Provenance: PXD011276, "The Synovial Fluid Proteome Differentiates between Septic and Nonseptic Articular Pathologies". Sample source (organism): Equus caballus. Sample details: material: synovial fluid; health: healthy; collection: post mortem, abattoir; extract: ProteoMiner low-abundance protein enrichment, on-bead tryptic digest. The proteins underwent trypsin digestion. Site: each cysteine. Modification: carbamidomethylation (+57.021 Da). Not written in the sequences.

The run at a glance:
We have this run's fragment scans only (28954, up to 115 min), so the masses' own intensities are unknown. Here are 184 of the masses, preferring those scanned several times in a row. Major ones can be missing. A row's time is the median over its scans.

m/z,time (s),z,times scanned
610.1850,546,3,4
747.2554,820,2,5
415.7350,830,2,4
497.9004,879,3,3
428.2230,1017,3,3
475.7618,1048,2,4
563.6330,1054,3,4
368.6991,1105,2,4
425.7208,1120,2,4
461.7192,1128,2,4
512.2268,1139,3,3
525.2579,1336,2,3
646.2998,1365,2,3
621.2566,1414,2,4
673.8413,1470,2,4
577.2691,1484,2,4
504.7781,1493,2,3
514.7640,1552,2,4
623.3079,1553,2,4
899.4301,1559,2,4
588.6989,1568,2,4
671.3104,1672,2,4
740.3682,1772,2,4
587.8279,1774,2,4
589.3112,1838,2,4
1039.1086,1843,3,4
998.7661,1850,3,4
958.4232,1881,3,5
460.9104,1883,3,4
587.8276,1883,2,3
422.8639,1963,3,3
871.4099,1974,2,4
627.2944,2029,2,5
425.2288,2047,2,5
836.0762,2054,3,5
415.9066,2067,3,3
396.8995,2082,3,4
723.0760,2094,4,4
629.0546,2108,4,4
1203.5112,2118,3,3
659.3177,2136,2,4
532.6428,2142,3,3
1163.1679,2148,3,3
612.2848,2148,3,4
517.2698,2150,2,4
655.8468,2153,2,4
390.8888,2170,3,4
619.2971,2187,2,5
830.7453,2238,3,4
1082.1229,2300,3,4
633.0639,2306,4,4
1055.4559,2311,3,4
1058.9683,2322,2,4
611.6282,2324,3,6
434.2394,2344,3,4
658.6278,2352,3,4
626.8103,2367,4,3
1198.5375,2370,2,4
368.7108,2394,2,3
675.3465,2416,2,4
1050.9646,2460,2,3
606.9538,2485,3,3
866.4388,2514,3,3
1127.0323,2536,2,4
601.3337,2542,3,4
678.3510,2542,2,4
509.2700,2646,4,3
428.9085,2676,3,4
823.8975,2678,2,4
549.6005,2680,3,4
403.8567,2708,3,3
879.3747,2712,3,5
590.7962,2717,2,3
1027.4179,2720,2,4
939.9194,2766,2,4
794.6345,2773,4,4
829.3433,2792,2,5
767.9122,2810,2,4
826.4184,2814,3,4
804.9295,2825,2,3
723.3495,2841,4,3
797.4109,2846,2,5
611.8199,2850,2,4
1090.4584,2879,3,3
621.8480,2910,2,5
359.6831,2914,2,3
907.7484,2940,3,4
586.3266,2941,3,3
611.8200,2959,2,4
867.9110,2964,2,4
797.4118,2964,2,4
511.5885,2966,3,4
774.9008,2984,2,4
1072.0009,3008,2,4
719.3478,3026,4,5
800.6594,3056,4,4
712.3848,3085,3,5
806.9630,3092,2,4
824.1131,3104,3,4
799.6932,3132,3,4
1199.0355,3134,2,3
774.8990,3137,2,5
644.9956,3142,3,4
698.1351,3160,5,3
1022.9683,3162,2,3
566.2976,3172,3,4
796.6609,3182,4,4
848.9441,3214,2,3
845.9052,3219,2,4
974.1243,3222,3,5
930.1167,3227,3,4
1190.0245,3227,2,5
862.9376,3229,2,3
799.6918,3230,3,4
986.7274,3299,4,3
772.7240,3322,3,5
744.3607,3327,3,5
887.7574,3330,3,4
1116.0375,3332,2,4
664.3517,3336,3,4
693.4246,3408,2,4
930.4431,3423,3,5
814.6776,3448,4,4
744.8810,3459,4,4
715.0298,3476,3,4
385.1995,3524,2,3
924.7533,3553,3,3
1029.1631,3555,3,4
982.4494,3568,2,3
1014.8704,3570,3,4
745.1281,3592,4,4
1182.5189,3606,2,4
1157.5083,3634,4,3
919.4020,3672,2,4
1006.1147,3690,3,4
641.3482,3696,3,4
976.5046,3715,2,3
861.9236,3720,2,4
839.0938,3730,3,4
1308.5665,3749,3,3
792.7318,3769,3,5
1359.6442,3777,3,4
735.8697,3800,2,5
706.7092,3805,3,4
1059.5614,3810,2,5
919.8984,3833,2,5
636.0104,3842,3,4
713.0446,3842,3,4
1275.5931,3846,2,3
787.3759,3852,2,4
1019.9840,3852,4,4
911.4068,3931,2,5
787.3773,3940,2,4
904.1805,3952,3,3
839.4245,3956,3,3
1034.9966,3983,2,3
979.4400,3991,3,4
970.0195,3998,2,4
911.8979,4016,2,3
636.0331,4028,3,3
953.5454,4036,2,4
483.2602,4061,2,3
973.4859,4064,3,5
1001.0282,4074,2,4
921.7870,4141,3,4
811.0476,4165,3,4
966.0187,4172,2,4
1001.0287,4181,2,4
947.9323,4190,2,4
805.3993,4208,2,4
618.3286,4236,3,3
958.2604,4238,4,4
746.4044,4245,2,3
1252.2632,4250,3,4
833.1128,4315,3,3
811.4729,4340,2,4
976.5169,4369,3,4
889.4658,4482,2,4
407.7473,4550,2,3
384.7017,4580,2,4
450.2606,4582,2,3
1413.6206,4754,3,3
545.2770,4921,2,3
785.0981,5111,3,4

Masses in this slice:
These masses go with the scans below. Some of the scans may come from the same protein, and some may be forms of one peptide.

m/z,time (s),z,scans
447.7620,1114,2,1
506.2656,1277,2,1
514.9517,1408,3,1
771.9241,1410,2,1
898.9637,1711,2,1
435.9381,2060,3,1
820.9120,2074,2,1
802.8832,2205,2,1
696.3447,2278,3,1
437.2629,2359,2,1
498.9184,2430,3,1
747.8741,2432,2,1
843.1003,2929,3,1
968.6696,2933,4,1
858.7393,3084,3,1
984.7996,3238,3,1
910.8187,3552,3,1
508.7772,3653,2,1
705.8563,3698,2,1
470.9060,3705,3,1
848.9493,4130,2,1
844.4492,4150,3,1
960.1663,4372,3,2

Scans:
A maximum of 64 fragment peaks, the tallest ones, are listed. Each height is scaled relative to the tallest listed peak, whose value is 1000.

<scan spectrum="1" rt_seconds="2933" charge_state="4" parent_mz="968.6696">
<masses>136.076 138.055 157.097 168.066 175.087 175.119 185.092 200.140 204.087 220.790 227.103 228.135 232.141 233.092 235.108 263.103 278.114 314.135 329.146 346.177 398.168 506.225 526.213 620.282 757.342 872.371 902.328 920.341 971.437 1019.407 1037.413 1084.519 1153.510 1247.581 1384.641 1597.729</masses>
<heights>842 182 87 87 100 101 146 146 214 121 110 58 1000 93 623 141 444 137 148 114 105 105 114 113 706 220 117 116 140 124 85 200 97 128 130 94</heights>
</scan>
Proposed sequence: DFPSGSSCSSSTVYNIDASPESPDHYLVDHCIDGR
Reliability: 90%
Peak labels: imm(Y) 136.076 | internal-PS-CO 157.097 | y1 175.119 | internal-PS 185.092 | internal-NI-CO 200.140 | internal-PE 227.103 | internal-NI 228.135 | y2 232.141 | a2 235.108 | b2 263.103 | internal-YN 278.114 | internal-SPE 314.135 | internal-PSGS 329.146 | internal-YNID 506.225 | internal-PESPD 526.213 | y5 620.282 | y6 757.342 | y7 872.371 | y8 971.437 | y9 1084.519 | y10 1247.581 | y11 1384.641

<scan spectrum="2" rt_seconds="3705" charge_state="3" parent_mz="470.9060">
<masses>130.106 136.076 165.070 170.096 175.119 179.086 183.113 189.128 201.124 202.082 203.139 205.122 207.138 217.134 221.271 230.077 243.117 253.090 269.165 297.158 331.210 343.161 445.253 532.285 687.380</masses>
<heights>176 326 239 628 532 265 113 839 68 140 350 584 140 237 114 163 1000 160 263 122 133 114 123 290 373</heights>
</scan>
Proposed sequence: DNLEFFLSNVGR
Reliability: 99%
Peak labels: y1 175.119 | a2 202.082 | b2 230.077 | y3 331.210 | b3 343.161 | y4 445.253 | y5 532.285

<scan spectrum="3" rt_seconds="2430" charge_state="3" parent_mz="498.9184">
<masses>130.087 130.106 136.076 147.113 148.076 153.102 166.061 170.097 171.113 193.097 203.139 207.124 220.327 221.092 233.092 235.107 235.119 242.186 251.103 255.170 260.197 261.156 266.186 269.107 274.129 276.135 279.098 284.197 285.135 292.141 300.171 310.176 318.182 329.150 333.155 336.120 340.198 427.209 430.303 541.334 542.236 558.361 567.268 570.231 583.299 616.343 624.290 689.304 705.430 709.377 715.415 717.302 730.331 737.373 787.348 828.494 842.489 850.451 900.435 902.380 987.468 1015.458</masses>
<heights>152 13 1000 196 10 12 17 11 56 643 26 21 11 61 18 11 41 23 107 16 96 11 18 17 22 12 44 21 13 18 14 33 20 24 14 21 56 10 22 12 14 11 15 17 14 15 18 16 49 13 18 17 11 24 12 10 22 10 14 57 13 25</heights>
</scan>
Proposed sequence: GYDYGPHFQGILK
Reliability: 99%
Peak labels: y1-NH3 130.087 | imm(Y) 136.076 | y1 147.113 | internal-GI 171.113 | a2 193.097 | internal-PH-CO 207.124 | b2 221.092 | internal-PH 235.119 | y2-H2O 242.186 | internal-YD-CO 251.103 | y2 260.197 | internal-FQ 276.135 | internal-YD 279.098 | internal-GIL 284.197 | internal-HF 285.135 | internal-GPH 292.141 | internal-FQG 333.155 | b3 336.120 | y4 430.303 | y5-NH3 541.334 | y5 558.361 | internal-PHFQG 567.268 | y6 705.430 | y7 842.489

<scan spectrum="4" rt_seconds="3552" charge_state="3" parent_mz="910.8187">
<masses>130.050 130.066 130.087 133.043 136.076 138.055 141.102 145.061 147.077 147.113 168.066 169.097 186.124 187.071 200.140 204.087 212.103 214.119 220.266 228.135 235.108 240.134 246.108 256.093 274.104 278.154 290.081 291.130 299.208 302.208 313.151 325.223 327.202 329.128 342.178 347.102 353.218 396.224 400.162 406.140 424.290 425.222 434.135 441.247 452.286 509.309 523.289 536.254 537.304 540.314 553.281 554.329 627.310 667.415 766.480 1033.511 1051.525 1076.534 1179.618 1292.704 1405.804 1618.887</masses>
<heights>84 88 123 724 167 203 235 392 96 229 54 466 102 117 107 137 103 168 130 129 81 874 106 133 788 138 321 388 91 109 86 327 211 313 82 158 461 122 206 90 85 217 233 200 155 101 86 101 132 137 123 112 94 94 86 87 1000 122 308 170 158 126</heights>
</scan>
Proposed sequence: SGECPAAIVGGINVLLKPNTSVQFMK
Reliability: 90%
Peak labels: y1-NH3 130.087 | imm(C(cam)) 133.043 | b2 145.061 | y1 147.113 | internal-VGG 214.119 | internal-GGI 228.135 | internal-PAA 240.134 | a3 246.108 | b3-H2O 256.093 | b3 274.104 | y2 278.154 | internal-PNT 313.151 | internal-INV 327.202 | internal-CPA 329.128 | internal-GGIN 342.178 | internal-GEC 347.102 | internal-PAAI 353.218 | internal-CPAA 400.162 | a4 406.140 | y3 425.222 | b4 434.135 | internal-KPNT 441.247 | internal-PAAIV 452.286 | internal-PAAIVG 509.309 | y4-NH3 536.254 | y4 553.281 | internal-PNTSVQ 627.310 | y9-H2O 1033.511 | y9 1051.525 | y10 1179.618 | y11 1292.704 | y14 1618.887

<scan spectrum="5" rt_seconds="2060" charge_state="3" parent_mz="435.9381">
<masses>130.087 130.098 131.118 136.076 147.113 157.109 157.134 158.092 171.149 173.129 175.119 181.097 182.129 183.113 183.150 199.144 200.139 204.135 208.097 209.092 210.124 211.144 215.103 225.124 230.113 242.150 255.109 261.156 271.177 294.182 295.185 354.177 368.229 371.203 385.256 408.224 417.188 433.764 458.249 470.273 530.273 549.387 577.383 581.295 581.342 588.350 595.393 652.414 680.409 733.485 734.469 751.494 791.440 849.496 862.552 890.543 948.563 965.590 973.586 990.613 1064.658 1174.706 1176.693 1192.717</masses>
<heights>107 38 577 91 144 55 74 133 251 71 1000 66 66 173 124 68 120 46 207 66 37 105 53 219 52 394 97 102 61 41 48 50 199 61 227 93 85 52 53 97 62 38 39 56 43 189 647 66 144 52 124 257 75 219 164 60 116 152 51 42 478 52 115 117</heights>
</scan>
Proposed sequence: LQVVDRPLPIR
Reliability: 99%
Peak labels: y1-H2O 157.109 | y1-NH3 158.092 | internal-VV-CO 171.149 | y1 175.119 | internal-PL-CO 183.150 | internal-VV 199.144 | internal-PL 211.144 | internal-VD 215.103 | b2-NH3 225.124 | b2 242.150 | y2-NH3 271.177 | y3-NH3 368.229 | internal-VDR 371.203 | y3 385.256 | y7 2+ 433.764 | internal-VVDR 470.273 | y10-NH3 2+ 588.350 | y5 595.393 | y6-NH3 734.469 | y6 751.494 | b7-NH3 791.440 | y7-NH3 849.496 | y8-NH3 948.563 | y8 965.590 | y9 1064.658 | y10-H2O 1174.706 | y10 1192.717

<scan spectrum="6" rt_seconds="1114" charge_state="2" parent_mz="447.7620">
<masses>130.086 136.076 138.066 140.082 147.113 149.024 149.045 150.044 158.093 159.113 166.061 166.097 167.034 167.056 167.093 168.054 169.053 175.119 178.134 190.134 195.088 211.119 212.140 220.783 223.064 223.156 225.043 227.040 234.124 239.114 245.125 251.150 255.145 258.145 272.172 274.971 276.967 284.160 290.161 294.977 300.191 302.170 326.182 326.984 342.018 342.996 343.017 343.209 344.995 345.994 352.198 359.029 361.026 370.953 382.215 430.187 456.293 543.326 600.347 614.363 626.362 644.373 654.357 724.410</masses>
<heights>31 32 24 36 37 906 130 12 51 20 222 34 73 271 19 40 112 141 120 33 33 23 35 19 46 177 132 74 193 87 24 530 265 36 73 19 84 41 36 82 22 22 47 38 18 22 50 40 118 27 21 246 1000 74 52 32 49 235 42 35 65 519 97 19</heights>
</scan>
Proposed sequence: LHTSLAPR
Reliability: 99%
Peak labels: y1-NH3 158.093 | y1 175.119 | a2 223.156 | b2 251.150 | y2-NH3 255.145 | y2 272.172 | internal-TSL-H2O 284.160 | internal-TSL 302.170 | y3-NH3 326.182 | y3 343.209 | b3 352.198 | y7-H2O 2+ 382.215 | y4 456.293 | y5 543.326 | y6-H2O 626.362 | y6 644.373

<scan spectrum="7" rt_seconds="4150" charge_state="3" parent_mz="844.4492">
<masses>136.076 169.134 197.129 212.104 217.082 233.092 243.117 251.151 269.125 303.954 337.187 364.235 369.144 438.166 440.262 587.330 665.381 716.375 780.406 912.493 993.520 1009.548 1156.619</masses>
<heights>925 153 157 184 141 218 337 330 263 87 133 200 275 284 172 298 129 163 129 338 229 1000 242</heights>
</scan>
Proposed sequence: LHLMGIDVNPNGLFPPVEFPAPR at M+1
Reliability: 95%
Peak labels: internal-PV-CO 169.134 | internal-PV 197.129 | internal-NP 212.104 | b2 251.151 | internal-PNG 269.125 | b3 364.235 | y4 440.262 | y5 587.330 | b6 665.381 | y6 716.375 | b7 780.406 | y8 912.493 | b9 993.520 | y9 1009.548 | y10 1156.619

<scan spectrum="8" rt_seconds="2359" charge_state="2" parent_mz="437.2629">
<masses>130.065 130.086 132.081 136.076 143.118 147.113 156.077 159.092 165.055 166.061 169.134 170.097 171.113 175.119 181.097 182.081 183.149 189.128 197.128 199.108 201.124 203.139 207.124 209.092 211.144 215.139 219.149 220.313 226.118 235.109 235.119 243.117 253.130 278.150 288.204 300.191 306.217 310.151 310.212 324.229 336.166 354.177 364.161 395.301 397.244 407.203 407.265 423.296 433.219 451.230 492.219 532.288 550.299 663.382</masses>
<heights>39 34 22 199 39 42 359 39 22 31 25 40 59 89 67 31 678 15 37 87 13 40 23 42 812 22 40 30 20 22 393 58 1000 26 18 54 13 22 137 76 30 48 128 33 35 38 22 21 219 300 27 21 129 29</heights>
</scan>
Proposed sequence: LPLVPTPH
Reliability: 99%
Peak labels: y1 156.077 | internal-VP-CO 169.134 | internal-PT-CO 171.113 | internal-PT-H2O 181.097 | a2 183.149 | internal-VP 197.128 | internal-PT 199.108 | b2 211.144 | y4 2+ 226.118 | y2-H2O 235.119 | y2 253.130 | b3-H2O 306.217 | internal-PLV 310.212 | b3 324.229 | y3-H2O 336.166 | y3 354.177 | a4 395.301 | internal-PLVP 407.265 | b4 423.296 | y4-H2O 433.219 | y4 451.230 | y5-H2O 532.288 | y5 550.299 | y6 663.382

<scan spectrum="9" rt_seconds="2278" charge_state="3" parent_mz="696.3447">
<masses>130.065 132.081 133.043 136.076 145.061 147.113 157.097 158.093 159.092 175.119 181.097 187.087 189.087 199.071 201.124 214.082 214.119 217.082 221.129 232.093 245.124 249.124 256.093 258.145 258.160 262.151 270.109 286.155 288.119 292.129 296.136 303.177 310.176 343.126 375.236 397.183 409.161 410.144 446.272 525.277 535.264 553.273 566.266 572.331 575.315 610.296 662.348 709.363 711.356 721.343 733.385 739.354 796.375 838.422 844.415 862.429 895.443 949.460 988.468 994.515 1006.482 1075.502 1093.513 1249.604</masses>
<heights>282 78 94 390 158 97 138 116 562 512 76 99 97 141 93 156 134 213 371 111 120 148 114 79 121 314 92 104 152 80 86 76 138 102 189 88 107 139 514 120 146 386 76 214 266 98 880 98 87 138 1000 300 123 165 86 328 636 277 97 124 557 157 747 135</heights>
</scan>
Proposed sequence: GTHTGVWVGVSGSEASEALSR
Reliability: 99%
Peak labels: internal-SG 145.061 | internal-GV 157.097 | y1-NH3 158.093 | imm(W) 159.092 | y1 175.119 | internal-SE-CO 189.087 | internal-SE-H2O 199.071 | internal-LS 201.124 | internal-SGS-H2O 214.082 | internal-SE 217.082 | internal-SGS 232.093 | y2-NH3 245.124 | internal-TGV 258.145 | internal-VW-CO 258.160 | y2 262.151 | internal-SEA-H2O 270.109 | internal-VW 286.155 | internal-SEA 288.119 | b3 296.136 | y3 375.236 | b4 397.183 | y4 446.272 | a6 525.277 | b6-H2O 535.264 | b6 553.273 | y5 575.315 | y6 662.348 | a7 711.356 | b7-H2O 721.343 | y7 733.385 | b7 739.354 | b8 838.422 | y8-H2O 844.415 | y8 862.429 | b9 895.443 | y9 949.460 | y10-H2O 988.468 | b10 994.515 | y10 1006.482 | y11-H2O 1075.502 | y11 1093.513 | y13 1249.604

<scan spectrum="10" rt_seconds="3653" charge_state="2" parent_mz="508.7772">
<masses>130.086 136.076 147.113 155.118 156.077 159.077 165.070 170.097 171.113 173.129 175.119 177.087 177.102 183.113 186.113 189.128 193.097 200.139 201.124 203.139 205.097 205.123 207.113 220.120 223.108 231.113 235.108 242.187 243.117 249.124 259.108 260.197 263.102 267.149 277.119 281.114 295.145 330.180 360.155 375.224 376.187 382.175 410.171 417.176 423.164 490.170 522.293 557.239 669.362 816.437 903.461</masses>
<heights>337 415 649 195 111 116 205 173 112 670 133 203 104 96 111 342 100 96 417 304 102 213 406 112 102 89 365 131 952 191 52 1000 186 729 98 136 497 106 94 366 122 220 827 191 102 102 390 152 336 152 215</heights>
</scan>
Proposed sequence: LSFFFDLK
Reliability: 99%
Peak labels: y1-NH3 130.086 | y1 147.113 | a2 173.129 | b2-H2O 183.113 | b2 201.124 | y2-H2O 242.187 | y2 260.197 | b3-H2O 330.180 | y3 375.224 | internal-FDL 376.187 | internal-SFF 382.175 | internal-FFD 410.171 | y4 522.293 | internal-FFFD 557.239 | y5 669.362 | y6 816.437 | y7 903.461

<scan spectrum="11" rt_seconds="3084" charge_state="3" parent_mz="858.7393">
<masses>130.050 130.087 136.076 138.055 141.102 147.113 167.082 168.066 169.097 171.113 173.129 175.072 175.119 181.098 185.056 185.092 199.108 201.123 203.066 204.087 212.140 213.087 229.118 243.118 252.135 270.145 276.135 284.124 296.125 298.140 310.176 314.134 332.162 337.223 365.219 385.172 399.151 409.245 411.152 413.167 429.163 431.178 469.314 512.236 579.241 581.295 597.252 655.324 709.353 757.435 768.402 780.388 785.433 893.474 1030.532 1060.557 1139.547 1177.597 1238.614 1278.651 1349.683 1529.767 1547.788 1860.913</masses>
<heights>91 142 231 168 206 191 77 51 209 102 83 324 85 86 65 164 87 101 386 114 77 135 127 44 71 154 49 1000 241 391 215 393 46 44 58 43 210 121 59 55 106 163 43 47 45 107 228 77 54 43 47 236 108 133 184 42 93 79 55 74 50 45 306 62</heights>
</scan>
Proposed sequence: DSLDPADPTDPTATFHLAQGDVYK
Reliability: 99%
Peak labels: y1-NH3 130.087 | imm(Y) 136.076 | internal-PA-CO 141.102 | y1 147.113 | internal-PA 169.097 | internal-PT-CO 171.113 | internal-SL-CO 173.129 | a2 175.072 | internal-PT-H2O 181.098 | b2-H2O 185.056 | internal-DP-CO 185.092 | internal-PT 199.108 | internal-SL 201.123 | b2 203.066 | internal-DP 213.087 | internal-LD 229.118 | internal-PTA-H2O 252.135 | internal-PTA 270.145 | internal-DPA 284.124 | internal-DPT-H2O 296.125 | b3-H2O 298.140 | y2 310.176 | internal-DPT 314.134 | internal-ADPT 385.172 | internal-DPAD 399.151 | y3 409.245 | b4-H2O 413.167 | internal-DPTD 429.163 | b4 431.178 | internal-PTDPT 512.236 | y5 581.295 | internal-PADPTD 597.252 | internal-PTATFH 655.324 | y6 709.353 | y7 780.388 | y8 893.474 | y9 1030.532 | y10 1177.597 | y11 1278.651 | y12 1349.683 | y14-H2O 1529.767 | y14 1547.788 | y17 1860.913

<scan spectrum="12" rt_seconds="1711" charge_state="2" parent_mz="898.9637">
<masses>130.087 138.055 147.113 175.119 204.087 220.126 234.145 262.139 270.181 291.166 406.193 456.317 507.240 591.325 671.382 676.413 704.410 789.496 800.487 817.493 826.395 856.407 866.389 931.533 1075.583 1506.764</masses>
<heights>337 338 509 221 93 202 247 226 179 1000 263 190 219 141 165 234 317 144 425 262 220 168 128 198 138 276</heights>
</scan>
Proposed sequence: RVYATILNSGTNTDGSK
Reliability: 99%
Peak labels: y1-NH3 130.087 | y1 147.113 | y2 234.145 | y3 291.166 | y4 406.193 | y5 507.240 | b5 591.325 | a6 676.413 | b6 704.410 | a7 789.496 | b7 817.493 | y9 866.389 | b8 931.533 | b10 1075.583 | b14 1506.764

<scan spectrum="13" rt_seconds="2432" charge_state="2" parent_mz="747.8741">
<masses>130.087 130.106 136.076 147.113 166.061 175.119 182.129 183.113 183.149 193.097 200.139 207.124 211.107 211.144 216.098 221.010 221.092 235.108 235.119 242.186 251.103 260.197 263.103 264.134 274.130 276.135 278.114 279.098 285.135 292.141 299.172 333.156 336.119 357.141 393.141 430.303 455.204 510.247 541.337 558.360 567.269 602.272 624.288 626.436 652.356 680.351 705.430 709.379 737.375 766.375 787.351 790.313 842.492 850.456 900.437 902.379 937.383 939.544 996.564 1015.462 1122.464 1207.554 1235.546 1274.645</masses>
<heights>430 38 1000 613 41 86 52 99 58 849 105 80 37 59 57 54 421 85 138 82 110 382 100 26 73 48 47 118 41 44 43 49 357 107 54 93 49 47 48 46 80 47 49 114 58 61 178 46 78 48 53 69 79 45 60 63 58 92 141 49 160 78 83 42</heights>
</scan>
Same neutral mass as scan 3, at another charge and at about the same time. Recurring here: that scan's b2, b3, y1, y2, y4, y5, y6 and y7.
Proposed sequence: GYDYGPHFQGILK
Reliability: 99%
Peak labels: y1-NH3 130.087 | imm(Y) 136.076 | y1 147.113 | a2 193.097 | internal-PH-CO 207.124 | b2 221.092 | internal-PH 235.119 | y2-H2O 242.186 | internal-YD-CO 251.103 | y2 260.197 | internal-FQ 276.135 | internal-YD 279.098 | internal-HF 285.135 | internal-GPH 292.141 | internal-QGI 299.172 | internal-FQG 333.156 | b3 336.119 | y4 430.303 | internal-YGPH 455.204 | internal-PHFQ 510.247 | y5-NH3 541.337 | y5 558.360 | internal-PHFQG 567.269 | internal-PHFQGI 680.351 | y6 705.430 | b7 790.313 | y7 842.492 | b8 937.383 | y8 939.544 | y9 996.564 | b10 1122.464 | a11 1207.554 | b11 1235.546 | y11 1274.645

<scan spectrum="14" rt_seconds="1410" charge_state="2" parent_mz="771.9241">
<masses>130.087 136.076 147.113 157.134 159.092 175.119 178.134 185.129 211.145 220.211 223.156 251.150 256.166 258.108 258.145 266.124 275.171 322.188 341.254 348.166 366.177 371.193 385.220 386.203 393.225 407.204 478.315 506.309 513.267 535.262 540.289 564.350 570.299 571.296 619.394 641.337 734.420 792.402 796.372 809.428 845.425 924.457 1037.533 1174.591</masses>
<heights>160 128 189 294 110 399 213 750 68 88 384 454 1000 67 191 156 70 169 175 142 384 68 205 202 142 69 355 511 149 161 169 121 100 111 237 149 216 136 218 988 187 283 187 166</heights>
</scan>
Proposed sequence: IAAIHIDPATHQQK
Reliability: 99%
Peak labels: y1-NH3 130.087 | y1 147.113 | a2 157.134 | b2 185.129 | internal-IH-CO 223.156 | internal-IH 251.150 | b3 256.166 | y2-NH3 258.145 | internal-HQ 266.124 | y2 275.171 | internal-AIH 322.188 | internal-HID 366.177 | y3-H2O 385.220 | y3-NH3 386.203 | internal-AAIH 393.225 | internal-PATH 407.204 | a5 478.315 | b5 506.309 | internal-PATHQ 535.262 | y4 540.289 | b6 619.394 | y5 641.337 | b7 734.420 | y7-NH3 792.402 | y7 809.428 | y8 924.457 | y9 1037.533 | y10 1174.591

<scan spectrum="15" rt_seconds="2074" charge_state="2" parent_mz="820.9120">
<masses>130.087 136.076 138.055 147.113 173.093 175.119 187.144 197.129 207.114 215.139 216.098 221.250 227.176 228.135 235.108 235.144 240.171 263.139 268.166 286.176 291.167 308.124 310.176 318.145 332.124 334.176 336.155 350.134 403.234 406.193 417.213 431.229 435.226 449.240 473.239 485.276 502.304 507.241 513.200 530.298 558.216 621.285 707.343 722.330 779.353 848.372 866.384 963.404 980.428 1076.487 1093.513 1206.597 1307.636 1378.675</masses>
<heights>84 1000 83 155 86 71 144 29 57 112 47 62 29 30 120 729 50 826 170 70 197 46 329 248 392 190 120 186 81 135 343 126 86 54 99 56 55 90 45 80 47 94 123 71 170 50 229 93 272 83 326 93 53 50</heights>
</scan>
Relative to scan 12, this peptide measures about 156.10 Da lighter. Shared peaks include scan 12's y1, y3, y4, y5 and y9. Moved by the same mass: that scan's b5 to 435.226 (b4 here).
Proposed sequence: VYATILNSGTNTDGSK
Reliability: 99%
Peak labels: y1-NH3 130.087 | imm(Y) 136.076 | y1 147.113 | internal-AT 173.093 | internal-TI-CO 187.144 | internal-TI-H2O 197.129 | internal-YA-CO 207.114 | internal-TI 215.139 | internal-TN 216.098 | internal-IL 227.176 | internal-LN 228.135 | internal-YA 235.108 | a2 235.144 | b2 263.139 | internal-ATI-H2O 268.166 | internal-ATI 286.176 | y3 291.167 | internal-YAT-H2O 318.145 | b3 334.176 | internal-YAT 336.155 | y4 406.193 | b4-H2O 417.213 | b4 435.226 | internal-YATI 449.240 | y5 507.241 | b5-H2O 530.298 | y6 621.285 | y7 722.330 | y8 779.353 | y9-H2O 848.372 | y9 866.384 | y10-NH3 963.404 | y10 980.428 | y11-NH3 1076.487 | y11 1093.513 | y12 1206.597 | y13 1307.636 | y14 1378.675

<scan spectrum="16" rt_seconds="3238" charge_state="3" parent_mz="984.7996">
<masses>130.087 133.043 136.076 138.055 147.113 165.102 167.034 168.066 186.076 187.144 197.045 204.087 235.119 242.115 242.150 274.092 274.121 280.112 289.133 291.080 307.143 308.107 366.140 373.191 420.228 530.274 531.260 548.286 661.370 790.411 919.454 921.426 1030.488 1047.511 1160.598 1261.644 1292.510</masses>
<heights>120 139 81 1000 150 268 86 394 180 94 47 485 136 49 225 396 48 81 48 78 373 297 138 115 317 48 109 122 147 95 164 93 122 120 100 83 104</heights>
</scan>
Proposed sequence: FCFTPHVEGGCLAGSATLQEELQLCK
Reliability: 90%
Peak labels: y1-NH3 130.087 | imm(C(cam)) 133.043 | y1 147.113 | internal-LAG 242.150 | a2 280.112 | y2-H2O 289.133 | y2 307.143 | b2 308.107 | y3 420.228 | y4-H2O 530.274 | y4-NH3 531.260 | y4 548.286 | y5 661.370 | y6 790.411 | y7 919.454 | y8-NH3 1030.488 | y8 1047.511 | y9 1160.598 | y10 1261.644 | b11 1292.510

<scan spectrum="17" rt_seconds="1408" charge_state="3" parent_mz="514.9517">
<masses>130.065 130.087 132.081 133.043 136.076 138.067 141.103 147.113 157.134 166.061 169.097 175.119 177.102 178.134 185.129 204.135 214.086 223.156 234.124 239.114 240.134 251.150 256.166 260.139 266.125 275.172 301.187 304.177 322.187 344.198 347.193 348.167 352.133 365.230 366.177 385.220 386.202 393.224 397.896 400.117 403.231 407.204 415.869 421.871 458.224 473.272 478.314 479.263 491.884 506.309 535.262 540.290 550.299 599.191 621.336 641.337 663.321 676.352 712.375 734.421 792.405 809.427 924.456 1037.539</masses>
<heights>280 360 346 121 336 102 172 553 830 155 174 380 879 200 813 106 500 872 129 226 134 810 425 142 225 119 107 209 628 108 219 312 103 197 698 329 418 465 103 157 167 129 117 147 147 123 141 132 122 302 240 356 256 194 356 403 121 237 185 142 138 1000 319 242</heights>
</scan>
Same neutral mass as scan 14, at another charge and at about the same time. The peaks in common include scan 14's b7, y1, y2, y4, y5, y7, y8 and y9.
Proposed sequence: IAAIHIDPATHQQK
Reliability: 99%
Peak labels: y1-NH3 130.087 | y1 147.113 | a2 157.134 | b2 185.129 | b3 256.166 | y2 275.172 | internal-AIH 322.187 | internal-HID 366.177 | y3-H2O 385.220 | y3-NH3 386.202 | internal-AAIH 393.224 | y3 403.231 | internal-PATH 407.204 | a5 478.314 | internal-IHID 479.263 | b5 506.309 | internal-PATHQ 535.262 | y4 540.290 | y5 641.337 | internal-PATHQQ 663.321 | y6 712.375 | b7 734.421 | y7-NH3 792.405 | y7 809.427 | y8 924.456 | y9 1037.539

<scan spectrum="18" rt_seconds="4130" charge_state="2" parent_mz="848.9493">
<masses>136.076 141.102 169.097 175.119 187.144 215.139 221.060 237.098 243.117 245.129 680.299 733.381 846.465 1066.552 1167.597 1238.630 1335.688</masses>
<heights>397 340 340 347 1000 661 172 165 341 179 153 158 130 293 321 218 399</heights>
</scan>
Proposed sequence: TLFPATGYLCLVWR
Reliability: 99%
Peak labels: imm(Y) 136.076 | internal-PA-CO 141.102 | internal-PA 169.097 | y1 175.119 | a2 187.144 | b2 215.139 | internal-FP 245.129 | y5 733.381 | y6 846.465 | y8 1066.552 | y9 1167.597 | y10 1238.630 | y11 1335.688

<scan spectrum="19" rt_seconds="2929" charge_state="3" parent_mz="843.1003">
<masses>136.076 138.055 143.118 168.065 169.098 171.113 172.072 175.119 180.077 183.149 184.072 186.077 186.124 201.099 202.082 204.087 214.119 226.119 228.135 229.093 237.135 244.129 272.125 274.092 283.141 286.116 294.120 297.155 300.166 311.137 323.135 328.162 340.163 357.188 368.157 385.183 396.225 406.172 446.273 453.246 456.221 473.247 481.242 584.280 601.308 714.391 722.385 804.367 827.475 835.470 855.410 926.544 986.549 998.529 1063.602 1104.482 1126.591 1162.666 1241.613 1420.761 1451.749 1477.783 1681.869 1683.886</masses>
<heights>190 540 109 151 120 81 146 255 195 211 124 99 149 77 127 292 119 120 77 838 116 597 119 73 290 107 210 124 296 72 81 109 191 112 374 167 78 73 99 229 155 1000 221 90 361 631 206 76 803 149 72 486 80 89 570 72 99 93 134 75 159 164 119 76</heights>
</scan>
Proposed sequence: GGNVGINSFGFGGSNVHVILQPNSR
Reliability: 99%
Peak labels: internal-GI-CO 143.118 | internal-GI 171.113 | internal-GN 172.072 | y1 175.119 | internal-NS-H2O 184.072 | internal-NV-CO 186.124 | a3 201.099 | internal-NS 202.082 | internal-NV 214.119 | internal-QP 226.119 | internal-IN 228.135 | b3 229.093 | internal-VH 237.135 | a4 300.166 | b4-NH3 311.137 | b4 328.162 | internal-QPN 340.163 | a5 357.188 | b5-NH3 368.157 | b5 385.183 | internal-NSFG 406.172 | internal-LQPN 453.246 | y4-NH3 456.221 | y4 473.247 | b6-NH3 481.242 | y5-NH3 584.280 | y5 601.308 | y6 714.391 | y7 827.475 | y8 926.544 | y9 1063.602 | y10 1162.666 | y13 1420.761 | y14 1477.783 | y16 1681.869

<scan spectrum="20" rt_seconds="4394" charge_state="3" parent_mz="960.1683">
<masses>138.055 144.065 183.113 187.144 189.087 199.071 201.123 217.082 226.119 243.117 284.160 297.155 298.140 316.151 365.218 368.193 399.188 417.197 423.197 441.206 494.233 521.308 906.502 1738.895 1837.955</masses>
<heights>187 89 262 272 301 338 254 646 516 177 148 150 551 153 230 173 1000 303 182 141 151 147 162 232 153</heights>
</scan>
Proposed sequence: DTVTISGPQAAVSEFVEQLKQEGVFAK
Reliability: 90%
Peak labels: y3 2+ 183.113 | a2 189.087 | b2-H2O 199.071 | y2-NH3 201.123 | b2 217.082 | internal-PQ 226.119 | internal-PQA 297.155 | b3-H2O 298.140 | b3 316.151 | y3 365.218 | internal-PQAA 368.193 | b4-H2O 399.188 | b4 417.197 | y5 521.308 | y8 906.502 | y15 1738.895 | y16 1837.955

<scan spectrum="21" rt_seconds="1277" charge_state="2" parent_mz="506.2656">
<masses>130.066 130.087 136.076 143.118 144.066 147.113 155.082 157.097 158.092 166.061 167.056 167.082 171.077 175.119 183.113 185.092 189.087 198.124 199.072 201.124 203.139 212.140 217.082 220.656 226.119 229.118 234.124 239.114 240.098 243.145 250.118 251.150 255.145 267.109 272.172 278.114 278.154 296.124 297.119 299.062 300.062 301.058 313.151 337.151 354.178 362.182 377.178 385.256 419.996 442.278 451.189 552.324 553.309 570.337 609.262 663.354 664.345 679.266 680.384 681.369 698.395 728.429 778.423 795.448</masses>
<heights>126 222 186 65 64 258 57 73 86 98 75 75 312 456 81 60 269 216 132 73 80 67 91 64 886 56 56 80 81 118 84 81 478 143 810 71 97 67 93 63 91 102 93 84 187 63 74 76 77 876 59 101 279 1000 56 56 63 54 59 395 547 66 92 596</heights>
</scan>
Proposed sequence: ESPQQGLPR
Reliability: 99%
Peak labels: internal-SP-CO 157.097 | y1-NH3 158.092 | internal-SP-H2O 167.082 | y1 175.119 | internal-SP 185.092 | a2 189.087 | internal-PQ-CO 198.124 | b2-H2O 199.072 | b2 217.082 | internal-PQ 226.119 | y2-NH3 255.145 | y2 272.172 | b3-H2O 296.124 | internal-SPQ 313.151 | internal-PQQ 354.178 | y3 385.256 | y4 442.278 | y5-NH3 553.309 | y5 570.337 | b6-H2O 609.262 | y6-NH3 681.369 | y6 698.395 | y7-NH3 778.423 | y7 795.448

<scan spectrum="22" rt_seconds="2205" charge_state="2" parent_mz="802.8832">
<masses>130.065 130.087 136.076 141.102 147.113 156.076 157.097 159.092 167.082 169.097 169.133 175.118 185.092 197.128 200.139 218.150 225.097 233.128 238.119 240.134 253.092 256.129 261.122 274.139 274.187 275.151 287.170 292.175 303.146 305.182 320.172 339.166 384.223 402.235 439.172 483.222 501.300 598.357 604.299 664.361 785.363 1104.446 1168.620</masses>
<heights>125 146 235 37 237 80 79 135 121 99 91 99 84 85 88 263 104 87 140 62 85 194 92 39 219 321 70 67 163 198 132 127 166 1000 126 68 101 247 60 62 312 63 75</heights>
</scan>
Proposed sequence: WDHSQTWYVPSAK
Reliability: 99%
Peak labels: y1-NH3 130.087 | imm(Y) 136.076 | y1 147.113 | internal-PS-CO 157.097 | imm(W) 159.092 | internal-PS-H2O 167.082 | internal-VP-CO 169.133 | internal-PS 185.092 | internal-VP 197.128 | y2-H2O 200.139 | y2 218.150 | internal-HS 225.097 | internal-PSA-H2O 238.119 | internal-DH 253.092 | internal-PSA 256.129 | y3-H2O 287.170 | y3 305.182 | y4-H2O 384.223 | y4 402.235 | b3 439.172 | y5 501.300 | y6 664.361 | b8 1104.446

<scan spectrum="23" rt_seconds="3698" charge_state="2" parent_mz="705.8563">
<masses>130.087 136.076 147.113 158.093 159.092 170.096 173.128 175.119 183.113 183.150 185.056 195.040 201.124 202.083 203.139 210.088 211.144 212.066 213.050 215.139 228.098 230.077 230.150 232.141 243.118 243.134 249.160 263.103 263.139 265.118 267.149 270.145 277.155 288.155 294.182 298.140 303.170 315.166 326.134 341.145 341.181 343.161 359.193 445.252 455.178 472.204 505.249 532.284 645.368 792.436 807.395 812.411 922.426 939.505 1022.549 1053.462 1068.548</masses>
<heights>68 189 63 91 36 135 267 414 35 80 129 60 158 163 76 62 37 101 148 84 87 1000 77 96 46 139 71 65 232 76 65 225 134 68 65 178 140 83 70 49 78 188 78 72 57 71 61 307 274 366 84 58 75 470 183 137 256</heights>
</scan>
Same neutral mass as scan 2, at another charge and at about the same time. Recurring here: scan 2's b2, b3, y1, y4 and y5.
Proposed sequence: DNLEFFLSNVGR
Reliability: 99%
Peak labels: y1-NH3 158.093 | internal-LS-CO 173.128 | y1 175.119 | internal-LS-H2O 183.113 | internal-LS 201.124 | a2 202.083 | b2-H2O 212.066 | b2-NH3 213.050 | internal-LE-CO 215.139 | b2 230.077 | y2 232.141 | internal-LE 243.134 | a3 315.166 | b3-NH3 326.134 | b3 343.161 | y4 445.252 | b4-NH3 455.178 | b4 472.204 | y5 532.284 | y6 645.368 | y7 792.436 | y8 939.505 | y9 1068.548

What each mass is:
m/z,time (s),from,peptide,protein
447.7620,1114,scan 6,LHTSLAPR,FASN
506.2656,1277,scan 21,ESPQQGLPR,FASN
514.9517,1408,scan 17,IAAIHIDPATHQQK,FASN
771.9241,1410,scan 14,IAAIHIDPATHQQK,FASN
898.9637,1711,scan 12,RVYATILNSGTNTDGSK,FASN
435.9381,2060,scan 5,LQVVDRPLPIR,FASN
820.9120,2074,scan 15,VYATILNSGTNTDGSK,FASN
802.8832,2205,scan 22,WDHSQTWYVPSAK,FASN
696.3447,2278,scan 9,GTHTGVWVGVSGSEASEALSR,FASN
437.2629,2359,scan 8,LPLVPTPH,FASN
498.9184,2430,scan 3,GYDYGPHFQGILK,FASN
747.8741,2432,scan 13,GYDYGPHFQGILK,FASN
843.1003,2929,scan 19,GGNVGINSFGFGGSNVHVILQPNSR,FASN
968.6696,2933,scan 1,DFPSGSSCSSSTVYNIDASPESPDHYLVDHCIDGR,FASN
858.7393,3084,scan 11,DSLDPADPTDPTATFHLAQGDVYK,FASN
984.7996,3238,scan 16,FCFTPHVEGGCLAGSATLQEELQLCK,FASN
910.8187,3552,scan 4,SGECPAAIVGGINVLLKPNTSVQFMK,FASN
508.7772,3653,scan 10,LSFFFDLK,FASN
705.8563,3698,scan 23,DNLEFFLSNVGR,FASN
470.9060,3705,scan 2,DNLEFFLSNVGR,FASN
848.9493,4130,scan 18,TLFPATGYLCLVWR,FASN
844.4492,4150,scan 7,LHLMGIDVNPNGLFPPVEFPAPR at M+1,FASN
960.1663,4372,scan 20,DTVTISGPQAAVSEFVEQLKQEGVFAK,FASN

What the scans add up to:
- Scans 1, 2, 3, 4, 5, 6, 7, 8, 9, 10, 11, 12, 13, 14, 15, 16, 17, 18, 19, 20, 21, 22 and 23: 20 peptides of Fatty acid synthase (FASN, F7DDN1). These scans cover residues 180-200, 222-229, 255-280, 319-335, 452-495, 725-751, 869-903, 914-975, 1051-1074, 1080-1092, 1134-1147, 1179-1186, 1199-1224 and 1254-1262 of its 2594 residues.